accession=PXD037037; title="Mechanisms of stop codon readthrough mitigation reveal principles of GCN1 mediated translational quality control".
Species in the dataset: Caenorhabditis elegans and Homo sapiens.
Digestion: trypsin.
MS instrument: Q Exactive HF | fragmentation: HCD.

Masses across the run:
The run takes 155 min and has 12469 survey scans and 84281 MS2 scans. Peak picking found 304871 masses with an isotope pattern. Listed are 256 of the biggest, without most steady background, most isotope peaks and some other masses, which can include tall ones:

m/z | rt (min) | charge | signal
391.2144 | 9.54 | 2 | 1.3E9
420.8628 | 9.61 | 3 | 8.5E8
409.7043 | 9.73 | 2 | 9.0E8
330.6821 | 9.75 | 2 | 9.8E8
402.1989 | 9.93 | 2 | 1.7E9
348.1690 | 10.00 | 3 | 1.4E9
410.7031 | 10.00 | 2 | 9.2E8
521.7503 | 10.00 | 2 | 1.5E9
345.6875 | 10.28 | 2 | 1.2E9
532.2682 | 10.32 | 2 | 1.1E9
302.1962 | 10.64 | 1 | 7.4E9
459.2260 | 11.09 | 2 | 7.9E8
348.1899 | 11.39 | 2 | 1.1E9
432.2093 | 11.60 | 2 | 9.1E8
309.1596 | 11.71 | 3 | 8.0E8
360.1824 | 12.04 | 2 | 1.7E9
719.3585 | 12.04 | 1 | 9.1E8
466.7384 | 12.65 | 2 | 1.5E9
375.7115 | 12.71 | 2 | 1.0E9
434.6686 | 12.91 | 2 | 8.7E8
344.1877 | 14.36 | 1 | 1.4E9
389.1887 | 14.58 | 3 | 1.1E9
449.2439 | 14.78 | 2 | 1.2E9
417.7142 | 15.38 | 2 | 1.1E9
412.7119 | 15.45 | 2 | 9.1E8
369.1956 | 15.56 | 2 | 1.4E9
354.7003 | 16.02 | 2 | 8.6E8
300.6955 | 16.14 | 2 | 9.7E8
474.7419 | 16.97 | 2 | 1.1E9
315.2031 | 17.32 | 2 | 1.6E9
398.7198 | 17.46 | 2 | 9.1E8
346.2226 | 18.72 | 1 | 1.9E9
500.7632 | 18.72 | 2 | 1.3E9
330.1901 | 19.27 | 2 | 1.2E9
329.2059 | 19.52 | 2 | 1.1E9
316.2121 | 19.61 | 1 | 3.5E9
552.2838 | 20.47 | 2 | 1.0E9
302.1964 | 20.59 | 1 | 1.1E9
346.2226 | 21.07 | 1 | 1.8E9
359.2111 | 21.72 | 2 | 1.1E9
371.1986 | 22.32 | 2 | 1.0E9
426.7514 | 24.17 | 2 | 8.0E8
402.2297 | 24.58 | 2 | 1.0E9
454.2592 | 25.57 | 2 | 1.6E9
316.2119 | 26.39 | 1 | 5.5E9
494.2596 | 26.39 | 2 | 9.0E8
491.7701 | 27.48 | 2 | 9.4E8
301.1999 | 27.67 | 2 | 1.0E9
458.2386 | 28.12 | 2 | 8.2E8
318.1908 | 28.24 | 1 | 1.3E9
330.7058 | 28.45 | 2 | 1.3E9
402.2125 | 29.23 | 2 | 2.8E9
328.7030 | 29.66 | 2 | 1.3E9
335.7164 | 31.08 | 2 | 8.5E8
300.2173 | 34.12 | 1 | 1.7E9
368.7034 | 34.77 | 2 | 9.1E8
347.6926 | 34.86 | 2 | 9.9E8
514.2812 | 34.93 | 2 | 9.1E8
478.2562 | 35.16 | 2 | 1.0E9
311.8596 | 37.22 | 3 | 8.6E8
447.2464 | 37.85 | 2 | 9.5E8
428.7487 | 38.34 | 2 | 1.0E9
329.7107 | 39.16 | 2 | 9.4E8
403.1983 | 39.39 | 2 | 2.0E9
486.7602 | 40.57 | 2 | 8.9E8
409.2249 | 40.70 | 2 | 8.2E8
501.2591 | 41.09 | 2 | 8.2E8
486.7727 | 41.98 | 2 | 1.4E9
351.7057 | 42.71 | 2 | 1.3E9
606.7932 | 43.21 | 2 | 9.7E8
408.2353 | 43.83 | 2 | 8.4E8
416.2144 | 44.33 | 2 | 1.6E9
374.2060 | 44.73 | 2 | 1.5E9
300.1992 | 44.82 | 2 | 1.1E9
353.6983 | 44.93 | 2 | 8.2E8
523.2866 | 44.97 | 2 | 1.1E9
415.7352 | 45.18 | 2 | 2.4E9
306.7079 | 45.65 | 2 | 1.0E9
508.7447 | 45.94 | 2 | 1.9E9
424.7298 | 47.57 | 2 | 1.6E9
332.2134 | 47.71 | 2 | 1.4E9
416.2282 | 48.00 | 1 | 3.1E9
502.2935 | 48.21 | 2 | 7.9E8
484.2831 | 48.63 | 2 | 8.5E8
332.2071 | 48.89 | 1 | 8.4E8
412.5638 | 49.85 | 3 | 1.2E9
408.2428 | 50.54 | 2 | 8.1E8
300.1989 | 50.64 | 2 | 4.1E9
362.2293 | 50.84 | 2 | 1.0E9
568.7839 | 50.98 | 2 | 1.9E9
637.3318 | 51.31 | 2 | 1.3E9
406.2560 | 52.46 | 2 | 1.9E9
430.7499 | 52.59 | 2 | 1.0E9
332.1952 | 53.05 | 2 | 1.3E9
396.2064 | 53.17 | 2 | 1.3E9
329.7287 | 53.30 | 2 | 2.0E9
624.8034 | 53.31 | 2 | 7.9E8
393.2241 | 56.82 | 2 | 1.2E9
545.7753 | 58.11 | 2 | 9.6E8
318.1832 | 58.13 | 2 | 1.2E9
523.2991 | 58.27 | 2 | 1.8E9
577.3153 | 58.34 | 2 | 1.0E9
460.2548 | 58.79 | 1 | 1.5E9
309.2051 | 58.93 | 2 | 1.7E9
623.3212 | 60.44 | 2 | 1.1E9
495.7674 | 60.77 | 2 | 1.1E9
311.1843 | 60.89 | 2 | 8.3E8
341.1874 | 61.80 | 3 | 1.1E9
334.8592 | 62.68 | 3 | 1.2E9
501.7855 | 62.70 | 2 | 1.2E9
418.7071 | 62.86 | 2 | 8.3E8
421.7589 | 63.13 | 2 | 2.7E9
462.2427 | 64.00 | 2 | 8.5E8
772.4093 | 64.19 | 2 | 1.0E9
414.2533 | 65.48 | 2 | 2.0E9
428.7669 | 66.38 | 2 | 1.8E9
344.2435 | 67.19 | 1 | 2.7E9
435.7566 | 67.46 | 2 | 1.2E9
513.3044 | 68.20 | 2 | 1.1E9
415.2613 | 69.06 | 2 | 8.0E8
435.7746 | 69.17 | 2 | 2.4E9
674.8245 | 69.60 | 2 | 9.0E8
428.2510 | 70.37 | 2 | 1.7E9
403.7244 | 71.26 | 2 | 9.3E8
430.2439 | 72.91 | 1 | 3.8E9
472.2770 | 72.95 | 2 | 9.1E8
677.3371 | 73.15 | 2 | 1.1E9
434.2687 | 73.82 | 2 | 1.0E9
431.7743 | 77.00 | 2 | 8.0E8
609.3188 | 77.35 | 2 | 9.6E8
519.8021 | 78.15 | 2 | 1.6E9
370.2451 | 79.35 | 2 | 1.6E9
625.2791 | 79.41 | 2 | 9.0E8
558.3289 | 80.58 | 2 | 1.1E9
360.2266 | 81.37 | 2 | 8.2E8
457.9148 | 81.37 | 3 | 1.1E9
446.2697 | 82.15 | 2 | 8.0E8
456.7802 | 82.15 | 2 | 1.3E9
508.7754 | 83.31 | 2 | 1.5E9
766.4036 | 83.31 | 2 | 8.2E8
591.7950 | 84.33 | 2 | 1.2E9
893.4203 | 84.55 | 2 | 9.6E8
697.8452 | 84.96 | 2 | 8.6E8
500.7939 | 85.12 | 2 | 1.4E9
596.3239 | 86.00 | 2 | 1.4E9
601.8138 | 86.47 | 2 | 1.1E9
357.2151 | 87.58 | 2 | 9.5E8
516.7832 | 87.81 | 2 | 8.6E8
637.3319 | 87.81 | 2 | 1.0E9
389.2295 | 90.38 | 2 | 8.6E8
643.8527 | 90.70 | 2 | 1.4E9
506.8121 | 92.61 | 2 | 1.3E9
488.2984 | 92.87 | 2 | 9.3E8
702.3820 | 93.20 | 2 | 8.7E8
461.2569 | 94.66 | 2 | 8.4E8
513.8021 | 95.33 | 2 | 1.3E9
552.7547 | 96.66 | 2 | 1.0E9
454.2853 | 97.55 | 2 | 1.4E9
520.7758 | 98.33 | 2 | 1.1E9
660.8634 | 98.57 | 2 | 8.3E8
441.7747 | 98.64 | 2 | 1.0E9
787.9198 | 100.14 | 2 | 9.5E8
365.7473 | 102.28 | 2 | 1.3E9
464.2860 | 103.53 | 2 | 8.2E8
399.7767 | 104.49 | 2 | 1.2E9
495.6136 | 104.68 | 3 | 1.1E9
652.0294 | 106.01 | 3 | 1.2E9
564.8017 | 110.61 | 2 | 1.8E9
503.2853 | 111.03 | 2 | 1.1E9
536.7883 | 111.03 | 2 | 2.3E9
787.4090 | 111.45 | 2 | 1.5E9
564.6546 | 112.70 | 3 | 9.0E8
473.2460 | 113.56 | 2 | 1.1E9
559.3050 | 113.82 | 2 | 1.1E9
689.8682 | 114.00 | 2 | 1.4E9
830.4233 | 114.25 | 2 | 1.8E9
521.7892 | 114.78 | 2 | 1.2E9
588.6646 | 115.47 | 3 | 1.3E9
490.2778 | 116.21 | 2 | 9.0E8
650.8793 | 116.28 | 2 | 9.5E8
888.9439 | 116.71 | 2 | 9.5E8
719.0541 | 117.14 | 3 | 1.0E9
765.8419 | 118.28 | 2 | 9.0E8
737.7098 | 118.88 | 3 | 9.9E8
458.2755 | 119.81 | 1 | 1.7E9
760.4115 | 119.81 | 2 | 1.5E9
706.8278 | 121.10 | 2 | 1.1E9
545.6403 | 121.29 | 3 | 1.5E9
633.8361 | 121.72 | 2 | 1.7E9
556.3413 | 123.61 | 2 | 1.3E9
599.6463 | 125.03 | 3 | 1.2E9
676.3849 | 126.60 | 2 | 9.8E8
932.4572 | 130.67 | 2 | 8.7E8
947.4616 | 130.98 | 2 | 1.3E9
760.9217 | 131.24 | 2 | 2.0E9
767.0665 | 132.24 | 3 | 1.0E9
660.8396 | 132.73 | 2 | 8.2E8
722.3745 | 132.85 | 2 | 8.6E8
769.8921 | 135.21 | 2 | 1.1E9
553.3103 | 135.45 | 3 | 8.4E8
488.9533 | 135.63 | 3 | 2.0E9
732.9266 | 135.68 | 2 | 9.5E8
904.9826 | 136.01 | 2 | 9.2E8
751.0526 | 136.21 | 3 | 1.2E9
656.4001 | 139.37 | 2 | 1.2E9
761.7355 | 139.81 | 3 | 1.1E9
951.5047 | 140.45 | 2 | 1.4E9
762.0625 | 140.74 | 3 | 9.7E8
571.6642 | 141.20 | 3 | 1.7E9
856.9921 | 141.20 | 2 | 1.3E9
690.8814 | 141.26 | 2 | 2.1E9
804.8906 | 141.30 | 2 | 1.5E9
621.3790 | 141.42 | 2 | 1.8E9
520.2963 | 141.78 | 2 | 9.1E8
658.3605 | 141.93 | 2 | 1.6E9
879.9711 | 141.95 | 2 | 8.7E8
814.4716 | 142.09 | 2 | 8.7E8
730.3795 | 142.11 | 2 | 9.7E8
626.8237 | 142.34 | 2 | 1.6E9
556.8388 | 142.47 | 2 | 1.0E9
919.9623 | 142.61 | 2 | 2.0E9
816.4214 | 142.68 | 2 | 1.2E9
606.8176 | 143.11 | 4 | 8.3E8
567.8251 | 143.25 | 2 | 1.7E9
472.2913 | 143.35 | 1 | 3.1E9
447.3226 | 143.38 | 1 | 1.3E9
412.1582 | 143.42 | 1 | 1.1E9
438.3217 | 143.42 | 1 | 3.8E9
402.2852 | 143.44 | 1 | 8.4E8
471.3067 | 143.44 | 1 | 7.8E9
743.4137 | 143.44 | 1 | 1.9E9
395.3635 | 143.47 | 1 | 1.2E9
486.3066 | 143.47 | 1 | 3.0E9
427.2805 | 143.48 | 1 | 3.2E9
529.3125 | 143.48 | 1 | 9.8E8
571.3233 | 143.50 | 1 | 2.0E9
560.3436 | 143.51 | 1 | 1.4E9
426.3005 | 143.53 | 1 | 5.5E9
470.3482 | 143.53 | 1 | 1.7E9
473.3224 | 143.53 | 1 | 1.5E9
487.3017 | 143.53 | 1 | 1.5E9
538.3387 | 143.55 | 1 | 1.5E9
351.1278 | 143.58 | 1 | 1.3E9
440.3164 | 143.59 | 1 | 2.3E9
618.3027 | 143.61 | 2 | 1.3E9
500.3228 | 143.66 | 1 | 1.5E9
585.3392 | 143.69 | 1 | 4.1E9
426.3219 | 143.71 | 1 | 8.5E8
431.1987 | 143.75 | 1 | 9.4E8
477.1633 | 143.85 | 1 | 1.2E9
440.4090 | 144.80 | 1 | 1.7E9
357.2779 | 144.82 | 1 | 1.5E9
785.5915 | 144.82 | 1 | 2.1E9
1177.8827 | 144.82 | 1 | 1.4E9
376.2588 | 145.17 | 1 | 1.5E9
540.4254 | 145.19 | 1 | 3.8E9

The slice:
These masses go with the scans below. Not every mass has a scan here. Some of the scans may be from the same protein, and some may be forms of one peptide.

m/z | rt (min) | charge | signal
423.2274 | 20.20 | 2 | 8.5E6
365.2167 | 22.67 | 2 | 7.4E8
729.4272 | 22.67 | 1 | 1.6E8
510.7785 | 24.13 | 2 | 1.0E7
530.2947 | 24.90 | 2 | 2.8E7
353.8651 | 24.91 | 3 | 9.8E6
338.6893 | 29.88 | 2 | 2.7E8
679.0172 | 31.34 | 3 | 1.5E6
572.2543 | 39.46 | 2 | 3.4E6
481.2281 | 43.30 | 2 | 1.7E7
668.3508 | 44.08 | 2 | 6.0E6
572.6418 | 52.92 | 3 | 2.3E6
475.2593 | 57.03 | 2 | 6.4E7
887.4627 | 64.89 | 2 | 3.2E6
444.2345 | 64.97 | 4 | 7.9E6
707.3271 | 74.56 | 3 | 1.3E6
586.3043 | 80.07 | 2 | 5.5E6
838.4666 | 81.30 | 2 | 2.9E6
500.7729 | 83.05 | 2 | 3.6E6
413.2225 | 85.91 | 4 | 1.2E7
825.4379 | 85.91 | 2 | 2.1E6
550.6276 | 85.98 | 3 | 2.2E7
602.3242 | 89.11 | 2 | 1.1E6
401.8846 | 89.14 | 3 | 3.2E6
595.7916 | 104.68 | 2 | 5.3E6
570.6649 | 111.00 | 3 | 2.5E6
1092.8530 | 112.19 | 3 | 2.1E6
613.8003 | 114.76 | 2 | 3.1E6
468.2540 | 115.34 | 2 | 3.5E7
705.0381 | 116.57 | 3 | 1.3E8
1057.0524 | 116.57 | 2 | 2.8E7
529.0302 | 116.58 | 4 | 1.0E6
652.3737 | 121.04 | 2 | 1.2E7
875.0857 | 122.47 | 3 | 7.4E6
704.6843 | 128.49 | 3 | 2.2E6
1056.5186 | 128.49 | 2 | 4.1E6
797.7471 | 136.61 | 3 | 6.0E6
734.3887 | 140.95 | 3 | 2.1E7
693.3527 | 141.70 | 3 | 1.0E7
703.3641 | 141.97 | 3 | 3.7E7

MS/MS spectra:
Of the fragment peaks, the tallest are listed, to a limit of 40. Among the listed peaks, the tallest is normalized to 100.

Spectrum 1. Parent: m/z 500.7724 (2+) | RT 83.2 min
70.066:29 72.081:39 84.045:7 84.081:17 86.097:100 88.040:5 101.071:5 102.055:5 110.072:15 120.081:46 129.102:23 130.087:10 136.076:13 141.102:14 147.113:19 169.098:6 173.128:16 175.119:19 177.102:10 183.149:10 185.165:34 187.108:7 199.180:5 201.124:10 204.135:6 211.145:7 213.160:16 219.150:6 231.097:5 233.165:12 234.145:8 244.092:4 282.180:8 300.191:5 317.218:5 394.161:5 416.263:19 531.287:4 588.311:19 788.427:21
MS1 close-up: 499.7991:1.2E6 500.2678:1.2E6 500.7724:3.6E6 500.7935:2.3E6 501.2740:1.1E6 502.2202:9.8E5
Peaks accounted for: 84.045 imm(E-H2O), 84.081 imm(K-NH3), 86.097 imm(L/I), 102.055 imm(E), 120.081 imm(F), 129.102 y1-H2O, 130.087 y1-NH3, 136.076 imm(Y), 147.113 y1, 233.165 a2, 234.145 y2, 394.161 int. TEY
Shortlist: {"IFTEYISK": "highly likely"}
Apparently also in the isolation window: VLSIGDGIAR (2+, m/z 500.79): 175.119 y1, 213.160 b2, 300.191 b3, 416.263 y4, 531.287 y5, 588.311 y6, 788.427 y8

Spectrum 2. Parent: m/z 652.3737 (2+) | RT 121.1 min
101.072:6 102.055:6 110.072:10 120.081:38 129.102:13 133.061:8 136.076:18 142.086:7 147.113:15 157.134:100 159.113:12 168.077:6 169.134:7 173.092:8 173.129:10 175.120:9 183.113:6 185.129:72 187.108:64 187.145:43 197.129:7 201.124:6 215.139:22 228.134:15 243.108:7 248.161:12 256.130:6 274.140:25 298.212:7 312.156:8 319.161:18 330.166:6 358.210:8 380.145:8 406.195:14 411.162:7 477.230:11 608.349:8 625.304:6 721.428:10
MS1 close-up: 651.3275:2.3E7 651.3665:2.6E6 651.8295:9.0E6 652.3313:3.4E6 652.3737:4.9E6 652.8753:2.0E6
Peaks accounted for: 101.072 imm(Q), 120.081 imm(F), 129.102 y1-H2O, 147.113 y1, 228.134 b2, 248.161 y2, 608.349 y5, 721.428 y6
Shortlist: {"INNQLINFVTK": "highly likely"}

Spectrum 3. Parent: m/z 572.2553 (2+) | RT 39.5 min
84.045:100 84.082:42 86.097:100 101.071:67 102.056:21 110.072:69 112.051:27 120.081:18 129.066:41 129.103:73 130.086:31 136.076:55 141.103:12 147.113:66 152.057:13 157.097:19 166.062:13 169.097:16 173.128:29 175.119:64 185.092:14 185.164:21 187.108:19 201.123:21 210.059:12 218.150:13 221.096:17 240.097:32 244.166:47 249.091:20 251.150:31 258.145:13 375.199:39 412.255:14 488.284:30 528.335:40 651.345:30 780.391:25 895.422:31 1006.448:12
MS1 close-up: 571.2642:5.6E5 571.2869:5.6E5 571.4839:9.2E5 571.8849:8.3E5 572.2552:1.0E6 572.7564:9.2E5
Peaks accounted for: 84.045 imm(E-H2O), 86.097 imm(L/I), 102.056 imm(E), 136.076 imm(Y), 175.119 y1, 185.092 b2-CH4SO, 221.096 a2, 249.091 b2, 375.199 y3, 488.284 y4, 651.345 y5, 780.391 y6, 895.422 y7
Shortlist: {"M(+15.99)TDEYIAER": "almost certain"}

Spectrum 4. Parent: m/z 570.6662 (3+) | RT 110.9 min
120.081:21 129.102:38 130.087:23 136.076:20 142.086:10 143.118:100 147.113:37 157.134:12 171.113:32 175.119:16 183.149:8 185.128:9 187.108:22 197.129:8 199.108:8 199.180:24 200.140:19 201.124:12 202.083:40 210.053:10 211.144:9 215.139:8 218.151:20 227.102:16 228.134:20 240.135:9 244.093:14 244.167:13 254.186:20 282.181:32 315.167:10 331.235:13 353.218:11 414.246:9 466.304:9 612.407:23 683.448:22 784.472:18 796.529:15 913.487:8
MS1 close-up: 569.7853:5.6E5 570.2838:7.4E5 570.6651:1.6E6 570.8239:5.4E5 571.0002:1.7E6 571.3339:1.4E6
Peaks accounted for: 129.102 y1-H2O, 130.087 y1-NH3, 143.118 a2, 147.113 y1, 171.113 b2, 200.140 y2-H2O, 201.124 y2-NH3, 218.151 y2, 240.135 b3-H2O, 282.181 int. IAP, 315.167 int. SNI, 331.235 y3, 353.218 int. IAPA, 466.304 int. PALIA, 612.407 y6, 683.448 y7, 796.529 y8
Shortlist: {"AVSNINEK(+58.01)IAPALIAK": "less likely"}

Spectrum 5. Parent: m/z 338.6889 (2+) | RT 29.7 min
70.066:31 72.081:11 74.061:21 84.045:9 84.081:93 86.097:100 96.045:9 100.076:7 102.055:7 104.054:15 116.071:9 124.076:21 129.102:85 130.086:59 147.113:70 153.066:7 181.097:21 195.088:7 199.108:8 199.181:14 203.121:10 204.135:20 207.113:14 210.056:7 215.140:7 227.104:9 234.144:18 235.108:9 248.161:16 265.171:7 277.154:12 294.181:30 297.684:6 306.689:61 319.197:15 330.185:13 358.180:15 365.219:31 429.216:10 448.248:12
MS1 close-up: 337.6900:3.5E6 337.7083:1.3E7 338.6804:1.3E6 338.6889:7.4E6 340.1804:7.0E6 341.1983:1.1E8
Peaks accounted for: none
Shortlist: unidentified

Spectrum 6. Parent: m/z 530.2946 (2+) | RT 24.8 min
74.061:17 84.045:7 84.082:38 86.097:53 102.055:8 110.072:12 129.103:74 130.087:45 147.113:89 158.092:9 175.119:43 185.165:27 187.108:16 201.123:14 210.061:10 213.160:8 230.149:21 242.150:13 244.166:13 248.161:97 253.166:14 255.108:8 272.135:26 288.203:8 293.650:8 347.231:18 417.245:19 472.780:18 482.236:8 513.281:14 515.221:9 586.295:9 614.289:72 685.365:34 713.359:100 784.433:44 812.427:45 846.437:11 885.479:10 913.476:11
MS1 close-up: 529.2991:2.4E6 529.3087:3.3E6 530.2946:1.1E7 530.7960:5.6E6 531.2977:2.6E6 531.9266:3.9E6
Peaks accounted for: 74.061 imm(T), 84.082 imm(K-NH3), 129.103 y1-H2O, 130.087 y1-NH3, 147.113 y1, 201.123 int. VT, 230.149 y2-H2O, 248.161 y2, 255.108 b2-NH3, 272.135 b2, 347.231 y3, 472.780 y9++, 515.221 b5, 586.295 a6, 614.289 b6, 685.365 a7, 713.359 b7, 784.433 a8, 812.427 b8, 885.479 a9, 913.476 b9
Shortlist: {"DRDAGVVVTK": "almost certain"}

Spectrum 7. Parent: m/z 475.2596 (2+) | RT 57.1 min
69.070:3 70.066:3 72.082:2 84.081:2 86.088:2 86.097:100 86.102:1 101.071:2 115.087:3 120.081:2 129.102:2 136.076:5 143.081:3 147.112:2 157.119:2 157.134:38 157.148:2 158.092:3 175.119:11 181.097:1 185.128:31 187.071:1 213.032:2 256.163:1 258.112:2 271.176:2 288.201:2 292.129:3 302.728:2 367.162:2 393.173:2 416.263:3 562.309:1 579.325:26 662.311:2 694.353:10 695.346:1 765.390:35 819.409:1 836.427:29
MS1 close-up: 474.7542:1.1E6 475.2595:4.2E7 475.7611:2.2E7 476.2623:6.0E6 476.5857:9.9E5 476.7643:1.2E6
Peaks accounted for: none
Shortlist: unidentified

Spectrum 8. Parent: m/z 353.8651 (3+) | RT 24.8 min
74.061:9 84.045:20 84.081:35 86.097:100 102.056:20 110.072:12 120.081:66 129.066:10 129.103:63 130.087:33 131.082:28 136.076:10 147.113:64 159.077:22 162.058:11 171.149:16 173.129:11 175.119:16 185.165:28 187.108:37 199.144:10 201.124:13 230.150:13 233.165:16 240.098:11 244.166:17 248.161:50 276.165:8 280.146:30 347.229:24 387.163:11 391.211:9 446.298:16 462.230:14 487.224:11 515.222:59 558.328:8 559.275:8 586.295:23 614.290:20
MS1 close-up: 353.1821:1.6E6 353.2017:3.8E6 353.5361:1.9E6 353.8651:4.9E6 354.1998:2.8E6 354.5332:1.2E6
The same neutral mass as scan 6, at another charge and at about the same time. The peaks in common include that scan's b5, b6, y1, y2 and y3.
Peaks accounted for: 74.061 y1++, 84.081 imm(K-NH3), 129.103 y1-H2O, 130.087 y1-NH3, 147.113 y1, 230.150 y2-H2O, 248.161 y2, 347.229 y3, 387.163 b3, 446.298 y4, 487.224 a5, 515.222 b5, 586.295 a6, 614.290 b6
Shortlist: {"DRDAGVVVTK": "almost certain"}

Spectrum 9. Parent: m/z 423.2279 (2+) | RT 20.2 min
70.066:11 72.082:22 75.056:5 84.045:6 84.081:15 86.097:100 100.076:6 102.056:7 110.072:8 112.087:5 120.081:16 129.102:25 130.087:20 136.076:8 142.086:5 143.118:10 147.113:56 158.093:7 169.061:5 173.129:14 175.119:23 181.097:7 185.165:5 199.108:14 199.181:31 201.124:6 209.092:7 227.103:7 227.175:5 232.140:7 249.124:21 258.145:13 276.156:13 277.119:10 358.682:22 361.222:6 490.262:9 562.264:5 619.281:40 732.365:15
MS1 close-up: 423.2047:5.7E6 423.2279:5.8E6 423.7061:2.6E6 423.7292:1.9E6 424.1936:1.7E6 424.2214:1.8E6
Peaks accounted for: 84.045 imm(E-H2O), 86.097 imm(L/I), 102.056 imm(E), 112.087 imm(R-NH3), 158.093 y1-NH3, 175.119 y1, 199.181 a2, 227.175 b2, 232.140 y2, 562.264 y5, 619.281 y6, 732.365 y7
Shortlist: {"ILGNSEGR": "more likely than not", "ILGNDWK": "less likely"}

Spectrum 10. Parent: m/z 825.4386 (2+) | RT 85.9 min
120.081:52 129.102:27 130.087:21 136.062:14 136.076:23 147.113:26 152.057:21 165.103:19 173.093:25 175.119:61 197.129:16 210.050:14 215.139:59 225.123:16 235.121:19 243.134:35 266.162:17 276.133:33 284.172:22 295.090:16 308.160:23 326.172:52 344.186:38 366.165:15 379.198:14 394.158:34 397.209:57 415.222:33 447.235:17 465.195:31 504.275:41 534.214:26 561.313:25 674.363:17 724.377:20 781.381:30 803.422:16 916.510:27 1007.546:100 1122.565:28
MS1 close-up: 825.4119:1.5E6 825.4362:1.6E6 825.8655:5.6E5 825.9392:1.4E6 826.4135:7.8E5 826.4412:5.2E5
Peaks accounted for: 129.102 y1-H2O, 130.087 y1-NH3, 136.076 imm(Y), 147.113 y1, 173.093 int. TA, 215.139 a2, 225.123 b2-H2O, 235.121 int. PH, 243.134 b2, 266.162 y2-H2O, 284.172 y2, 326.172 b3-H2O, 344.186 b3, 397.209 b4-H2O, 415.222 b4, 447.235 y3, 504.275 y8++, 561.313 int. PHVNI, 674.363 y5, 724.377 int. PHVNIY, 1007.546 y8, 1122.565 y9
Shortlist: {"ELTAIDPHVNIYHK": "almost certain"}

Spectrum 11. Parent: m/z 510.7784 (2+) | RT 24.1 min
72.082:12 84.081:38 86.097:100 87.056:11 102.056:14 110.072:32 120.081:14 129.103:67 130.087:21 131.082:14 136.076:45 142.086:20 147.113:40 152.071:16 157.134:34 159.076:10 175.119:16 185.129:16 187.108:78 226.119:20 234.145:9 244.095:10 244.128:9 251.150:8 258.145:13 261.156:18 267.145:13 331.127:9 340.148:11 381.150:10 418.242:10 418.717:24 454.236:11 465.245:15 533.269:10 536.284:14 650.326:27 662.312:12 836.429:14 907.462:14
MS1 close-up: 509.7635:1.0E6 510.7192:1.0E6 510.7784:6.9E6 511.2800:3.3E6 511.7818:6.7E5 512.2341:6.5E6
Peaks accounted for: 84.081 imm(K-NH3), 86.097 imm(L/I), 87.056 imm(N), 120.081 imm(F), 129.103 y1-H2O, 130.087 y1-NH3, 147.113 y1, 157.134 a2, 185.129 b2, 244.128 y2-NH3, 258.145 int. AK(+58.01), 261.156 y2, 418.717 y7++, 454.236 y8++, 465.245 y4, 536.284 y5, 650.326 y6, 836.429 y7, 907.462 y8
Shortlist: {"LAK(+58.01)NAGFNK": "more likely than not"}

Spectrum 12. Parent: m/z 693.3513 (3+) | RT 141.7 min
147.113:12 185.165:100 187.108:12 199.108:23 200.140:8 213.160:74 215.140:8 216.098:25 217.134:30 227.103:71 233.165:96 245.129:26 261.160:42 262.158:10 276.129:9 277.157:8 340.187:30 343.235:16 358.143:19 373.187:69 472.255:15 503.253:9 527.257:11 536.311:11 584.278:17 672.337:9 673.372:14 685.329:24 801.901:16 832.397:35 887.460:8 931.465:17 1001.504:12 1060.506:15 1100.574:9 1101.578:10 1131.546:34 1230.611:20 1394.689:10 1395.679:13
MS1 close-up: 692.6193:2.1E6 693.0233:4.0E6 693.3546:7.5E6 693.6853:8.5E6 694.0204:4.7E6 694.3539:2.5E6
Peaks accounted for: none
Shortlist: no peptide assigned

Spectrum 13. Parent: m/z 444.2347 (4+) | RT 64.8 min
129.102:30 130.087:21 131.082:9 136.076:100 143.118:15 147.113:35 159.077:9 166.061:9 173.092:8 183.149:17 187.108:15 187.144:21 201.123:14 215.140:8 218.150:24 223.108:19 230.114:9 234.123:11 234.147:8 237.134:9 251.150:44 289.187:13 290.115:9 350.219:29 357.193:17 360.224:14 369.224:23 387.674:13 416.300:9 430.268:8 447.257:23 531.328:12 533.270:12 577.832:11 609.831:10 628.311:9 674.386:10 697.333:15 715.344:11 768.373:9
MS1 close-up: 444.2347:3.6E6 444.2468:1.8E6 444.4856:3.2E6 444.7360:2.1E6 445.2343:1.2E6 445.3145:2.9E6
Peaks accounted for: 129.102 y1-H2O, 130.087 y1-NH3, 136.076 imm(Y), 147.113 y1, 201.123 y2-NH3, 218.150 y2, 223.108 a2, 230.114 int. SAA, 289.187 y3, 290.115 b3-H2O, 360.224 y4, 447.257 y5
Shortlist: {"YSGLANK(+58.01)HAIDVSAAAK": "less likely"}

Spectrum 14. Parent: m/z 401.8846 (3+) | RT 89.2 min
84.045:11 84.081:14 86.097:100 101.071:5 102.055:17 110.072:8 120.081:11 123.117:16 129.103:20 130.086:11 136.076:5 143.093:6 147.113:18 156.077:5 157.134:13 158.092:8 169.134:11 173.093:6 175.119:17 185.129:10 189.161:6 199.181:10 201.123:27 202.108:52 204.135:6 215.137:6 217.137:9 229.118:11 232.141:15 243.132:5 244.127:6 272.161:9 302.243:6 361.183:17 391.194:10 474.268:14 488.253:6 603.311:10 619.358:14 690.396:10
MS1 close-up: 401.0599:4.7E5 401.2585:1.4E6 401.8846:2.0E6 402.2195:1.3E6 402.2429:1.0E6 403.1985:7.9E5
Peaks accounted for: 84.045 imm(E-H2O), 84.081 imm(K-NH3), 86.097 imm(L/I), 102.055 imm(E), 120.081 imm(F), 158.092 y1-NH3, 175.119 y1, 232.141 y2, 244.127 b2, 361.183 y3, 391.194 b3, 474.268 y4, 488.253 b4, 603.311 y5
Shortlist: {"DKFPLEIEGR": "almost certain"}

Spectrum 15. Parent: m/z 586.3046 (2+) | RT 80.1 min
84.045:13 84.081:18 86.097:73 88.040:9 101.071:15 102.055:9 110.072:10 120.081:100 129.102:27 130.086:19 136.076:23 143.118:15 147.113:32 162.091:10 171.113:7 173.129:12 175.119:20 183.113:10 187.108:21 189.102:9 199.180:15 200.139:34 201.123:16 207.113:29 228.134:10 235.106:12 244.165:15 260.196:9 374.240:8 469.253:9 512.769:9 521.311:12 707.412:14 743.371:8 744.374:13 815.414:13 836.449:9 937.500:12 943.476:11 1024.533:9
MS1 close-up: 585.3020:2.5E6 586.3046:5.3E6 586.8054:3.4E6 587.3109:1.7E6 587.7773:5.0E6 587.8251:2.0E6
Peaks accounted for: 84.045 imm(E-H2O), 84.081 imm(K-NH3), 86.097 imm(L/I), 102.055 imm(E), 120.081 imm(F), 129.102 y1-H2O, 130.086 y1-NH3, 147.113 y1, 200.139 int. NL-CO, 207.113 a2, 228.134 int. NL, 235.106 b2, 260.196 y2, 374.240 y3, 469.253 y7++, 512.769 y8++, 521.311 y4, 707.412 y5, 836.449 y6, 937.500 y7, 1024.533 y8
Shortlist: {"FSTEK(+58.01)FNLK": "more likely than not"}

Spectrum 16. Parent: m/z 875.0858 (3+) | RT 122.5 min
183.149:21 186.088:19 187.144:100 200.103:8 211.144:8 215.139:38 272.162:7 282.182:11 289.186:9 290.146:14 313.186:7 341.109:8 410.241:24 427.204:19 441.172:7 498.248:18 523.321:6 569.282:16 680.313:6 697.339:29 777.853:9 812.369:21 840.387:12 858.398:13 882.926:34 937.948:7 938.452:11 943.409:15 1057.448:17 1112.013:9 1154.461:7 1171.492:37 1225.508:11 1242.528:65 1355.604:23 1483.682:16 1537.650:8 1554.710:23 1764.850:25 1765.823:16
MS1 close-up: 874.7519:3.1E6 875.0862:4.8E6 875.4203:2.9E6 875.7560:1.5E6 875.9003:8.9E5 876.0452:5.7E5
Peaks accounted for: none
Shortlist: unassigned

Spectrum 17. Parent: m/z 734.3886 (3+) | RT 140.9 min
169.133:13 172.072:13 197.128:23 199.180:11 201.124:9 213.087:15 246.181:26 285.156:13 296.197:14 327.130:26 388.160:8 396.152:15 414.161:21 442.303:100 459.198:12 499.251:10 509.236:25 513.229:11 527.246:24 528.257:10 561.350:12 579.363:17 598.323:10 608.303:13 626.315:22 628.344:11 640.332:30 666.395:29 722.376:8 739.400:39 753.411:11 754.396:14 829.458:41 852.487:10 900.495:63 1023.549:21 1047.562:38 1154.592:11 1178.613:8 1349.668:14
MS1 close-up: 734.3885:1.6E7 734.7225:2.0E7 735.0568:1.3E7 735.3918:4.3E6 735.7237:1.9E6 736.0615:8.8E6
Peaks accounted for: 169.133 a2, 172.072 int. GN, 197.128 b2, 201.124 int. SI, 213.087 int. PD, 246.181 y2, 285.156 int. IGN, 296.197 int. PVV, 327.130 int. PDN, 388.160 int. YSH, 414.161 int. PDNS, 442.303 y4, 459.198 int. AYSH, 513.229 b5, 527.246 int. PDNSI, 579.363 y5, 598.323 a6, 608.303 b6-H2O, 626.315 b6, 640.332 int. PDNSII, 666.395 y6, 722.376 b7-NH3, 739.400 b7, 829.458 y7, 852.487 b8, 900.495 y8, 1023.549 b10, 1047.562 y9, 1154.592 b11, 1178.613 y10, 1349.668 y12
Shortlist: {"VPDNSIIIGNMFAYSHPVVK": "almost certain"}

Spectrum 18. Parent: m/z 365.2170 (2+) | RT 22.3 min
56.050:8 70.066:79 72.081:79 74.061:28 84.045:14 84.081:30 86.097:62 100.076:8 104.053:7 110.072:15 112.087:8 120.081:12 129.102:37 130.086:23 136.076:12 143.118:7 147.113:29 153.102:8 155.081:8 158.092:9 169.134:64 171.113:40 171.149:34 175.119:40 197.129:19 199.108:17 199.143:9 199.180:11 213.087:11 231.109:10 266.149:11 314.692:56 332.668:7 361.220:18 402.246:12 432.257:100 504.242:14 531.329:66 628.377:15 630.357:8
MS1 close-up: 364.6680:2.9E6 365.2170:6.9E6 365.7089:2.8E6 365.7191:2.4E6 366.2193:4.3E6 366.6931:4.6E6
Peaks accounted for: 70.066 imm(P), 72.081 imm(V), 74.061 a1, 112.087 imm(R-NH3), 158.092 y1-NH3, 169.134 int. PV-CO, 171.113 a2, 175.119 y1, 197.129 int. PV, 199.108 b2, 314.692 y6++, 361.220 y3, 432.257 y4, 531.329 y5, 628.377 y6
Shortlist: {"TPVASVR": "almost certain"}

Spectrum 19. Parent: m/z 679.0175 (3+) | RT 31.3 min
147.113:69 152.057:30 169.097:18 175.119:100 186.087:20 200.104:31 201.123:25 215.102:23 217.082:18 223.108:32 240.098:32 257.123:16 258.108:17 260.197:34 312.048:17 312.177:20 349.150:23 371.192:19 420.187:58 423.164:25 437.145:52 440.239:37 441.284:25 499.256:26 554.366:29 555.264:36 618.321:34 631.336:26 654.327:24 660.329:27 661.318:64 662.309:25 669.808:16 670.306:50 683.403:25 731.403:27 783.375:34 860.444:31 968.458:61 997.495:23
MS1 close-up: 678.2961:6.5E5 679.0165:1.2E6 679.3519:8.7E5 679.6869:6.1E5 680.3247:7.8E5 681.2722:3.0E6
Peaks accounted for: 175.119 y1, 312.177 y2, 371.192 int. IEQ, 440.239 y3, 441.284 b4, 554.366 b5, 555.264 y4, 618.321 b11-NH3++, 654.327 y5, 683.403 b6, 783.375 y6, 968.458 y8
Shortlist: {"KAQIIEQQQGQEVDQHR": "almost certain"}

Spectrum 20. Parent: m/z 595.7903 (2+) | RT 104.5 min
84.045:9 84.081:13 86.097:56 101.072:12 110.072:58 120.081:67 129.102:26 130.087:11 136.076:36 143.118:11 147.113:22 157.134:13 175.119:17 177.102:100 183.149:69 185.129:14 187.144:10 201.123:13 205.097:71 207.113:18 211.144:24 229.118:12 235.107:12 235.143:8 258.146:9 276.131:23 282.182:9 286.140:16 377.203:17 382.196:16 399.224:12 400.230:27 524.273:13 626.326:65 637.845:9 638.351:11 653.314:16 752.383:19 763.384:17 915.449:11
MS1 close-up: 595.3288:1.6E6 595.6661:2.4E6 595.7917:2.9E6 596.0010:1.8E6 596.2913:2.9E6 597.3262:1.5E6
Peaks accounted for: 84.045 imm(E-H2O), 84.081 imm(K-NH3), 120.081 imm(F), 129.102 y1-H2O, 130.087 y1-NH3, 136.076 imm(Y), 147.113 y1, 177.102 a2, 201.123 int. VE-CO, 205.097 b2, 207.113 int. AY-CO, 229.118 int. VE, 235.107 int. AY, 258.146 y2-H2O, 276.131 b3, 377.203 y3, 524.273 y4, 653.314 y5, 752.383 y6, 915.449 y7
Shortlist: {"GFAYVEFTEK": "almost certain"}

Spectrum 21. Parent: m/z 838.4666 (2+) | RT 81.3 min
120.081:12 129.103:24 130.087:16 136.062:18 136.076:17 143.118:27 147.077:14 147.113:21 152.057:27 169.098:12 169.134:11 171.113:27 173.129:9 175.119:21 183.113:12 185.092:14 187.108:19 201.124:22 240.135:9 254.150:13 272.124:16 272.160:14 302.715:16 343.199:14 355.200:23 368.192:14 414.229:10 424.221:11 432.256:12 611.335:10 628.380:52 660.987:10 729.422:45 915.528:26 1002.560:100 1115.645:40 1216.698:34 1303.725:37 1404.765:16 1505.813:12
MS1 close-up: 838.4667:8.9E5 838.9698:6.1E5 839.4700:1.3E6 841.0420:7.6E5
Compared with scan 18, this peptide measures about 946.50 Da heavier. The peaks in common include that scan's y1, y4 and y6.
Peaks accounted for: 143.118 a2, 169.098 int. SV-H2O, 171.113 b2, 173.129 int. VT-CO, 175.119 y1, 183.113 int. VT-H2O, 187.108 int. SV, 201.124 int. VT, 254.150 b3-H2O, 272.160 b3, 355.200 b4-H2O, 432.256 y4, 628.380 y6, 729.422 y7, 915.528 y8, 1002.560 y9, 1115.645 y10, 1216.698 y11, 1303.725 y12, 1404.765 y13, 1505.813 y14
Shortlist: {"AVTTSTLSK(+58.01)TPVASVR": "more likely than not"}

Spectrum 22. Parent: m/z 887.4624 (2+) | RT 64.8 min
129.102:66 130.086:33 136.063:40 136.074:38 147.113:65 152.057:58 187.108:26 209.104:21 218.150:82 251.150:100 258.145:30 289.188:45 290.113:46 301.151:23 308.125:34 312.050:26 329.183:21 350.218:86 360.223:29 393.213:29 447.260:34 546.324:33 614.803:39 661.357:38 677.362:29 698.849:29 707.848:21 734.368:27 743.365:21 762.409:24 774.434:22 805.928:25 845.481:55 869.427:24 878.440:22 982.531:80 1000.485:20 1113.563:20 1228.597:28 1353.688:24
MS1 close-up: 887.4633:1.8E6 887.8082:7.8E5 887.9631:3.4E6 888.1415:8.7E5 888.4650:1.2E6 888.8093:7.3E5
Peaks accounted for: 129.102 y1-H2O, 130.086 y1-NH3, 136.074 imm(Y), 147.113 y1, 187.108 int. VS, 209.104 int. HA, 218.150 y2, 258.145 int. SGL, 289.188 y3, 290.113 b3-H2O, 301.151 int. NK(+58.01), 308.125 b3, 329.183 int. SGLA, 360.223 y4, 447.260 y5, 546.324 y6, 614.803 b11++, 661.357 y7, 677.362 y13++, 698.849 b13-H2O++, 707.848 b13++, 734.368 b14-H2O++, 743.365 b14++, 762.409 y15++, 774.434 y8, 805.928 y16++, 845.481 y9, 982.531 y10, 1000.485 b9, 1113.563 b10, 1228.597 b11
Shortlist: {"YSGLANK(+58.01)HAIDVSAAAK": "more likely than not"}

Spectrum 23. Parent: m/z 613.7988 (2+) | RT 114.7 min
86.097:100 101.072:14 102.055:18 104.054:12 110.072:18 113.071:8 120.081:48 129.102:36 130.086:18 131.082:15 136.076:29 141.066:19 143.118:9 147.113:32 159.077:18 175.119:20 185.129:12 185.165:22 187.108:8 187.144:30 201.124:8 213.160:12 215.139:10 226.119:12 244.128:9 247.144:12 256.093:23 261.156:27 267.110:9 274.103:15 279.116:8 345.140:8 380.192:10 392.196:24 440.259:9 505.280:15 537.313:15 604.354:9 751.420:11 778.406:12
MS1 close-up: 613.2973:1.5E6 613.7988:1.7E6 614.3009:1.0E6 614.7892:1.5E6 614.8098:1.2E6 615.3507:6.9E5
Peaks accounted for: 86.097 imm(L/I), 104.054 imm(M), 120.081 imm(F), 129.102 y1-H2O, 130.086 y1-NH3, 131.082 a2, 141.066 b2-H2O, 147.113 y1, 159.077 b2, 185.165 int. VI-CO, 213.160 int. VI, 244.128 y2-NH3, 247.144 int. FV, 256.093 b3-H2O, 261.156 y2, 274.103 b3, 279.116 int. MF, 345.140 b4, 392.196 y3, 505.280 y4, 604.354 y5, 751.420 y6
Shortlist: {"GTDAMFVIMNK": "almost certain"}

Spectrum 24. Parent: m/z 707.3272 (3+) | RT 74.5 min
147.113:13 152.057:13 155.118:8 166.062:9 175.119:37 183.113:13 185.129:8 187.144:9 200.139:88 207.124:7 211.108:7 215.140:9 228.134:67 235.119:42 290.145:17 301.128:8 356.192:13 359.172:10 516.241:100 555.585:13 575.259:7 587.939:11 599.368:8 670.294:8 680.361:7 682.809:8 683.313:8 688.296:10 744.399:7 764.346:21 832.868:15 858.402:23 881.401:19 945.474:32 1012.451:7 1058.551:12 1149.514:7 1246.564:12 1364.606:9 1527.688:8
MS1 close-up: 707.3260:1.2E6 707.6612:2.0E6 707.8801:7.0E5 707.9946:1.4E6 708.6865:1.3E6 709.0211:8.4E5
Peaks accounted for: 175.119 y1, 200.139 a2, 207.124 int. PH-CO, 211.108 b2-NH3, 228.134 b2, 235.119 int. PH, 290.145 y2, 301.128 int. HY, 359.172 b3, 516.241 y4, 575.259 y11++, 587.939 y17+++, 682.809 y14++, 683.313 y14++ iso1, 688.296 y6, 764.346 y15++, 832.868 y16++, 858.402 y8, 881.401 y17++, 1149.514 y11, 1364.606 y14, 1527.688 y15
Shortlist: {"NIMPHYSAGGPHGLGDPEDR": "almost certain"}

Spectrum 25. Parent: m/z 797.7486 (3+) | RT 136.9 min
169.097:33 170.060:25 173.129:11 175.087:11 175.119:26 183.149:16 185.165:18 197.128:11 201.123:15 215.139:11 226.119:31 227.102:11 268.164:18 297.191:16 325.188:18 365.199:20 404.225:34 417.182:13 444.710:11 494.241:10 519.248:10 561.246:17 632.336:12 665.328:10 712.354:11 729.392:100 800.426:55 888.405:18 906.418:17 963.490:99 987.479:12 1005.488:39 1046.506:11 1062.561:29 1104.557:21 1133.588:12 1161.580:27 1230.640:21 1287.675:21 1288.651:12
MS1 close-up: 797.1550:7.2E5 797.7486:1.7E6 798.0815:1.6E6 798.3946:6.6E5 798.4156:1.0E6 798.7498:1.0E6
Peaks accounted for: 169.097 int. PA, 173.129 int. TV-CO, 175.119 y1, 201.123 int. TV, 226.119 int. GPA, 227.102 int. EP, 268.164 int. PAV, 325.188 int. VGPA, 365.199 y7++, 404.225 y4, 444.710 b8-H2O++, 494.241 b9-H2O++, 519.248 y5, 561.246 b5, 632.336 y6, 665.328 b13++, 712.354 y7-NH3, 729.392 y7, 800.426 y8, 888.405 b8-H2O, 906.418 b8, 963.490 y9, 987.479 b9-H2O, 1005.488 b9, 1062.561 y10, 1104.557 b10, 1133.588 y11, 1161.580 b11, 1230.640 y12, 1287.675 y13
Shortlist: {"KSESEPFTVVGPAVYAPLDSAAR": "almost certain"}

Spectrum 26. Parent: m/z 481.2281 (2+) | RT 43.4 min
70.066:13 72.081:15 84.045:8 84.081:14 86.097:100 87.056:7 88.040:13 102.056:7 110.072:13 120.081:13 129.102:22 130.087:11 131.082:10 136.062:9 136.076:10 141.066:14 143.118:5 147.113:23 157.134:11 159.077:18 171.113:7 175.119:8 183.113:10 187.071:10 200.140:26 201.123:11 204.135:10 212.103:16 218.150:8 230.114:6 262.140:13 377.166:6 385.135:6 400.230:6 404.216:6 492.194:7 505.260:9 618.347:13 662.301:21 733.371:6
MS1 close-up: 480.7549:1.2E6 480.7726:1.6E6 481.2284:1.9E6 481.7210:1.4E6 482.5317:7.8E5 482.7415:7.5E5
Peaks accounted for: 84.081 imm(K-NH3), 86.097 imm(L/I), 88.040 imm(D), 129.102 y1-H2O, 130.087 y1-NH3, 147.113 y1, 159.077 a2, 187.071 b2, 262.140 y2, 377.166 y3, 492.194 y4, 662.301 y6
Shortlist: {"ADIGLDDDK": "almost certain"}

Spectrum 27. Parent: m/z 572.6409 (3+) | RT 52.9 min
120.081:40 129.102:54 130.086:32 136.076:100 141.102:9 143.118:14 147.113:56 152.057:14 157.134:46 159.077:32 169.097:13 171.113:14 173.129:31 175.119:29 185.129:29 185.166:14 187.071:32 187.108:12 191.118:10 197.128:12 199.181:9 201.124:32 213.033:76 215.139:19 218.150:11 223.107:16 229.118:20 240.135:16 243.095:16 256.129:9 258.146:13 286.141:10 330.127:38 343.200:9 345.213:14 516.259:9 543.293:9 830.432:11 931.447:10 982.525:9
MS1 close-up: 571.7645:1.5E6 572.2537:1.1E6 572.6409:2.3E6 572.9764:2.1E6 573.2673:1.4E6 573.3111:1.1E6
Peaks accounted for: 129.102 y1-H2O, 130.086 y1-NH3, 136.076 imm(Y), 147.113 y1, 201.124 y2-NH3, 218.150 y2, 223.107 a2, 240.135 int. SGL-H2O, 258.146 int. SGL, 343.200 y4-NH3, 982.525 y10
Shortlist: {"YSGLANKHAIDVSAAAK": "about even"}

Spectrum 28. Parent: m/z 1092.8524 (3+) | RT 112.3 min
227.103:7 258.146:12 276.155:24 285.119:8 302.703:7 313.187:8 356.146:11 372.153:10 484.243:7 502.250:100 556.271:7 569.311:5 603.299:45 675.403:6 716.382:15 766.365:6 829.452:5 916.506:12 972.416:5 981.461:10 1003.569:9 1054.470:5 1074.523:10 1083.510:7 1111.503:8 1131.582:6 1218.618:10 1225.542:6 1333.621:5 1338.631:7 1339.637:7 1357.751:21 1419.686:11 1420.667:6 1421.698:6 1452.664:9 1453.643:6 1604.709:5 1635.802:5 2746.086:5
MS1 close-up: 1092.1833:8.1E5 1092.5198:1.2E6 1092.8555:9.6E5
Peaks accounted for: 227.103 int. PE, 258.146 y2-H2O, 276.155 y2, 313.187 b3, 356.146 int. PEE, 372.153 int. QNE, 484.243 y4-H2O, 502.250 y4, 556.271 b5, 603.299 y5, 716.382 y6, 916.506 y8, 1083.510 a10, 1111.503 b10, 1131.582 y10, 1218.618 y11, 1225.542 b11, 1338.631 b12, 1339.637 b12 iso1, 1419.686 y13, 1452.664 b13
Shortlist: {"AIQNEMVGHMNLNTSSQSNSSQSLLTPEEK with an M+2 precursor": "highly likely"}

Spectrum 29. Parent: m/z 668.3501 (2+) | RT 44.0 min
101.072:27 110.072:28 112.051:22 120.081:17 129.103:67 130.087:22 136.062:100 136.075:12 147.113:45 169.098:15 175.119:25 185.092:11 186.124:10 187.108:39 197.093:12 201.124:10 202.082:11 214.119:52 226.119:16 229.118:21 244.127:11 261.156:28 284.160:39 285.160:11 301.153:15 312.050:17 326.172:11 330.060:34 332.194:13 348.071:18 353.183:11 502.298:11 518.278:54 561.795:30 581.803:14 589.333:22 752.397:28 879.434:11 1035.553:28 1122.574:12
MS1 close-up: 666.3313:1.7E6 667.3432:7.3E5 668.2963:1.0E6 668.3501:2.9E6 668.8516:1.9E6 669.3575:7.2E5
Peaks accounted for: 129.103 y1-H2O, 130.087 y1-NH3, 136.075 imm(Y), 147.113 y1, 185.092 int. SP, 186.124 a2, 197.093 b2-NH3, 202.082 int. NS, 214.119 b2, 244.127 y2-NH3, 261.156 y2, 284.160 int. PK(+58.01), 301.153 b3, 332.194 y3, 502.298 y5, 518.278 y9++, 561.795 y10++, 589.333 y6, 752.397 y7, 1035.553 y9, 1122.574 y10
Shortlist: {"VNSPK(+58.01)YSGLANK": "more likely than not"}

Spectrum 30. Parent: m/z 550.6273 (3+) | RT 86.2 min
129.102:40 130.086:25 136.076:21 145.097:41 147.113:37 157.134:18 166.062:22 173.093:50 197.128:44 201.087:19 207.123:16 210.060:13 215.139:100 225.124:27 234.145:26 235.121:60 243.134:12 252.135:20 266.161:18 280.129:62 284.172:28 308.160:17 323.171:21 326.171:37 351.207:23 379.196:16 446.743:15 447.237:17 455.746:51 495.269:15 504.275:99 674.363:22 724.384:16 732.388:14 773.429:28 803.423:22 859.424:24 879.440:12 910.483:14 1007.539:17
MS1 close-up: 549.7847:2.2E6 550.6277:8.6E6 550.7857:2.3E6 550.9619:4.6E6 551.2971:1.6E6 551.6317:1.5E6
The same neutral mass as scan 10, in a different charge state and at about the same time. Shared peaks include scan 10's b2, y1, y2, y3, y5, y8 and y8++.
Peaks accounted for: 129.102 y1-H2O, 130.086 y1-NH3, 136.076 imm(Y), 145.097 int. TA-CO, 147.113 y1, 173.093 int. TA, 207.123 int. PH-CO, 215.139 a2, 225.124 b2-H2O, 235.121 int. PH, 243.134 b2, 266.161 y2-H2O, 284.172 y2, 326.171 b3-H2O, 447.237 y3, 455.746 y7++, 504.275 y8++, 674.363 y5, 773.429 y6, 859.424 b8-H2O, 910.483 y7, 1007.539 y8
Shortlist: {"ELTAIDPHVNIYHK": "almost certain"}

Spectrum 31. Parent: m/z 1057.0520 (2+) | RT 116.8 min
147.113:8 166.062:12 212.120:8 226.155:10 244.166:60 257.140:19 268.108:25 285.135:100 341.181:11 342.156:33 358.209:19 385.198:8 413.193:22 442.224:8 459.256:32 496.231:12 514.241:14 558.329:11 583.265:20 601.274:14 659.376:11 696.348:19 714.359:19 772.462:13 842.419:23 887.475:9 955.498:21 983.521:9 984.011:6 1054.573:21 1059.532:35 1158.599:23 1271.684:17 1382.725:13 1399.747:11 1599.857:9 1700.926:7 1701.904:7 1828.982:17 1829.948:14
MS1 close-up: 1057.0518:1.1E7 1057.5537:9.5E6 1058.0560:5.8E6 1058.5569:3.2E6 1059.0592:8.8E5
Peaks accounted for: 147.113 y1, 226.155 y2-H2O, 244.166 y2, 257.140 a2, 285.135 b2, 341.181 y3-NH3, 342.156 b3, 358.209 y3, 385.198 a4, 413.193 b4, 442.224 y4-NH3, 459.256 y4, 496.231 b5-H2O, 514.241 b5, 558.329 y5, 583.265 b6-H2O, 601.274 b6, 659.376 y6, 696.348 b7-H2O, 714.359 b7, 772.462 y7, 842.419 b8, 887.475 y8, 955.498 b9, 983.521 y19++, 984.011 b19++, 1054.573 b10, 1059.532 y10, 1158.599 y11, 1271.684 y12, 1382.725 y13-NH3, 1399.747 y13, 1599.857 y15, 1700.926 y16, 1828.982 y18
Shortlist: {"FHGATSIQLVGDDLTVTNPK": "almost certain"}

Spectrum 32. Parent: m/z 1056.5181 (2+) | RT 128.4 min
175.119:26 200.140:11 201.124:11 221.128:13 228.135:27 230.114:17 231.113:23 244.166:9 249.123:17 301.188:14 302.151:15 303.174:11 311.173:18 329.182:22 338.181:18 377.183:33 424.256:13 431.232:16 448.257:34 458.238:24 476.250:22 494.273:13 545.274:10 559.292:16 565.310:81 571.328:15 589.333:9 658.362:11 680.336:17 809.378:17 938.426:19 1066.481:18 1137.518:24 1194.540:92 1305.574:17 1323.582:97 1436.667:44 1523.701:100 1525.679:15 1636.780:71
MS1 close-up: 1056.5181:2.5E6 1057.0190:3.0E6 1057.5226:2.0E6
Peaks accounted for: 175.119 y1, 201.124 int. LS, 221.128 a2, 228.135 int. AGV, 230.114 int. TAG, 231.113 b2-H2O, 249.123 b2, 302.151 b3-H2O, 329.182 int. TAGV, 338.181 y2, 377.183 b4, 448.257 a5, 458.238 b5-H2O, 476.250 b5, 494.273 y4, 565.310 y5, 571.328 b6-H2O, 589.333 b6, 658.362 b7-H2O, 680.336 y6, 809.378 y7, 938.426 y8, 1066.481 y9, 1137.518 y10, 1194.540 y11, 1305.574 y12-H2O, 1323.582 y12, 1436.667 y13, 1523.701 y14, 1636.780 y15
Shortlist: {"FTAGVLSIEGAQEEDAGVYR": "almost certain"}

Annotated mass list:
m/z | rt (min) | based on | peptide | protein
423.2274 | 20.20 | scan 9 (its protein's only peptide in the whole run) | ILGNSEGR (uncertain) | C24D10.4, if the peptide is right (rests on one peptide)
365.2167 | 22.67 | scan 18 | TPVASVR | rpl-28
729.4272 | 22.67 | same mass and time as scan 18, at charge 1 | TPVASVR | rpl-28
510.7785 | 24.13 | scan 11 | LAK(+58.01)NAGFNK (uncertain) | rpl-28, if the peptide is right
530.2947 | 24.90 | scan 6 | DRDAGVVVTK | taap-1
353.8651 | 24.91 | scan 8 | DRDAGVVVTK | taap-1
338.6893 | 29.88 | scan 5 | no label | -
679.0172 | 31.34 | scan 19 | KAQIIEQQQGQEVDQHR | taap-1
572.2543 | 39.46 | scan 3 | M(+15.99)TDEYIAER | COX assembly mitochondrial protein (Q19093)
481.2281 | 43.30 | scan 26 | ADIGLDDDK | zig-11
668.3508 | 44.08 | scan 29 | VNSPK(+58.01)YSGLANK (uncertain) | rpl-28, if the peptide is right
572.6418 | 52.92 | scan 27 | YSGLANKHAIDVSAAAK (uncertain) | rpl-28, if the peptide is right
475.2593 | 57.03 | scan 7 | no label | -
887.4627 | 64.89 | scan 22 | YSGLANK(+58.01)HAIDVSAAAK (uncertain) | rpl-28, if the peptide is right
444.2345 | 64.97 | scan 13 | YSGLANK(+58.01)HAIDVSAAAK (only a guess) | rpl-28, if the peptide is right
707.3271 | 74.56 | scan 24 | NIMPHYSAGGPHGLGDPEDR | COX assembly mitochondrial protein (Q19093)
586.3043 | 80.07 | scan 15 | FSTEK(+58.01)FNLK (uncertain) | rpl-28, if the peptide is right
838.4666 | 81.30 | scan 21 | AVTTSTLSK(+58.01)TPVASVR (uncertain) | rpl-28, if the peptide is right
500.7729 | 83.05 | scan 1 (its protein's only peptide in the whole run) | IFTEYISK | disl-2 (rests on one peptide)
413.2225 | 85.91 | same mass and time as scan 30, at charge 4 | ELTAIDPHVNIYHK | ttr-18
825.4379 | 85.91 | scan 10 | ELTAIDPHVNIYHK | ttr-18
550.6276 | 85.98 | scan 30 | ELTAIDPHVNIYHK | ttr-18
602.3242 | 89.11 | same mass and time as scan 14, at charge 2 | DKFPLEIEGR | zig-11
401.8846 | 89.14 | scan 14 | DKFPLEIEGR | zig-11
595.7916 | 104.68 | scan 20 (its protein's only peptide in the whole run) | GFAYVEFTEK | pabp-2 (rests on one peptide)
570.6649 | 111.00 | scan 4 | AVSNINEK(+58.01)IAPALIAK (only a guess) | enol-1, if the peptide is right
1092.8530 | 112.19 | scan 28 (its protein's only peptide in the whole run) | AIQNEMVGHMNLNTSSQSNSSQSLLTPEEK with an M+2 precursor | pabp-2 (rests on one peptide)
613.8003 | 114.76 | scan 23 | GTDAMFVIMNK | TPM domain-containing protein (Q9XXJ4)
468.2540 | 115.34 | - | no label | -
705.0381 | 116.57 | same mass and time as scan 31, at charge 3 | FHGATSIQLVGDDLTVTNPK | enol-1
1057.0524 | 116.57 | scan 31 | FHGATSIQLVGDDLTVTNPK | enol-1
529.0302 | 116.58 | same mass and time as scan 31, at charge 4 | FHGATSIQLVGDDLTVTNPK | enol-1
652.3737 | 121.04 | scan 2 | INNQLINFVTK | TPM domain-containing protein (Q9XXJ4)
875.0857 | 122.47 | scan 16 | no label | -
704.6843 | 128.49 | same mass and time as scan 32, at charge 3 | FTAGVLSIEGAQEEDAGVYR | zig-11
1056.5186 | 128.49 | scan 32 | FTAGVLSIEGAQEEDAGVYR | zig-11
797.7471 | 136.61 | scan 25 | KSESEPFTVVGPAVYAPLDSAAR | zig-11
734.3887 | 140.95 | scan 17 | VPDNSIIIGNMFAYSHPVVK | zig-11
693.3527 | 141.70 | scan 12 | no label | -
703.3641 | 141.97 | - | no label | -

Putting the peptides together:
- Scans 2 and 23: 2 peptides of TPM domain-containing protein (CELE_Y12A6A.1, Q9XXJ4). These scans cover residues 60-70 and 83-93 of its 209 residues.
- Scans 3 and 24: 2 peptides of COX assembly mitochondrial protein (CELE_F01F1.2, Q19093). These scans cover residues 35-54 and 125-133 of its 161 residues.
- Scans 6, 8 and 19: 2 peptides of TAil-Anchored Protein (taap-1, Q21525). These scans cover residues 39-55 and 151-160 of its 161 residues.
- Scans 14, 17, 25, 26 and 32: 5 peptides of Ig-like domain-containing protein (zig-11, Q9BPN5). These scans cover residues 89-97, 119-138, 147-169, 187-196 and 199-218 of its 304 residues.
- Scans 20 and 28: 2 peptides of RRM domain-containing protein (pabp-2, Q93233). These scans cover residues 43-72 and 120-129 of its 205 residues.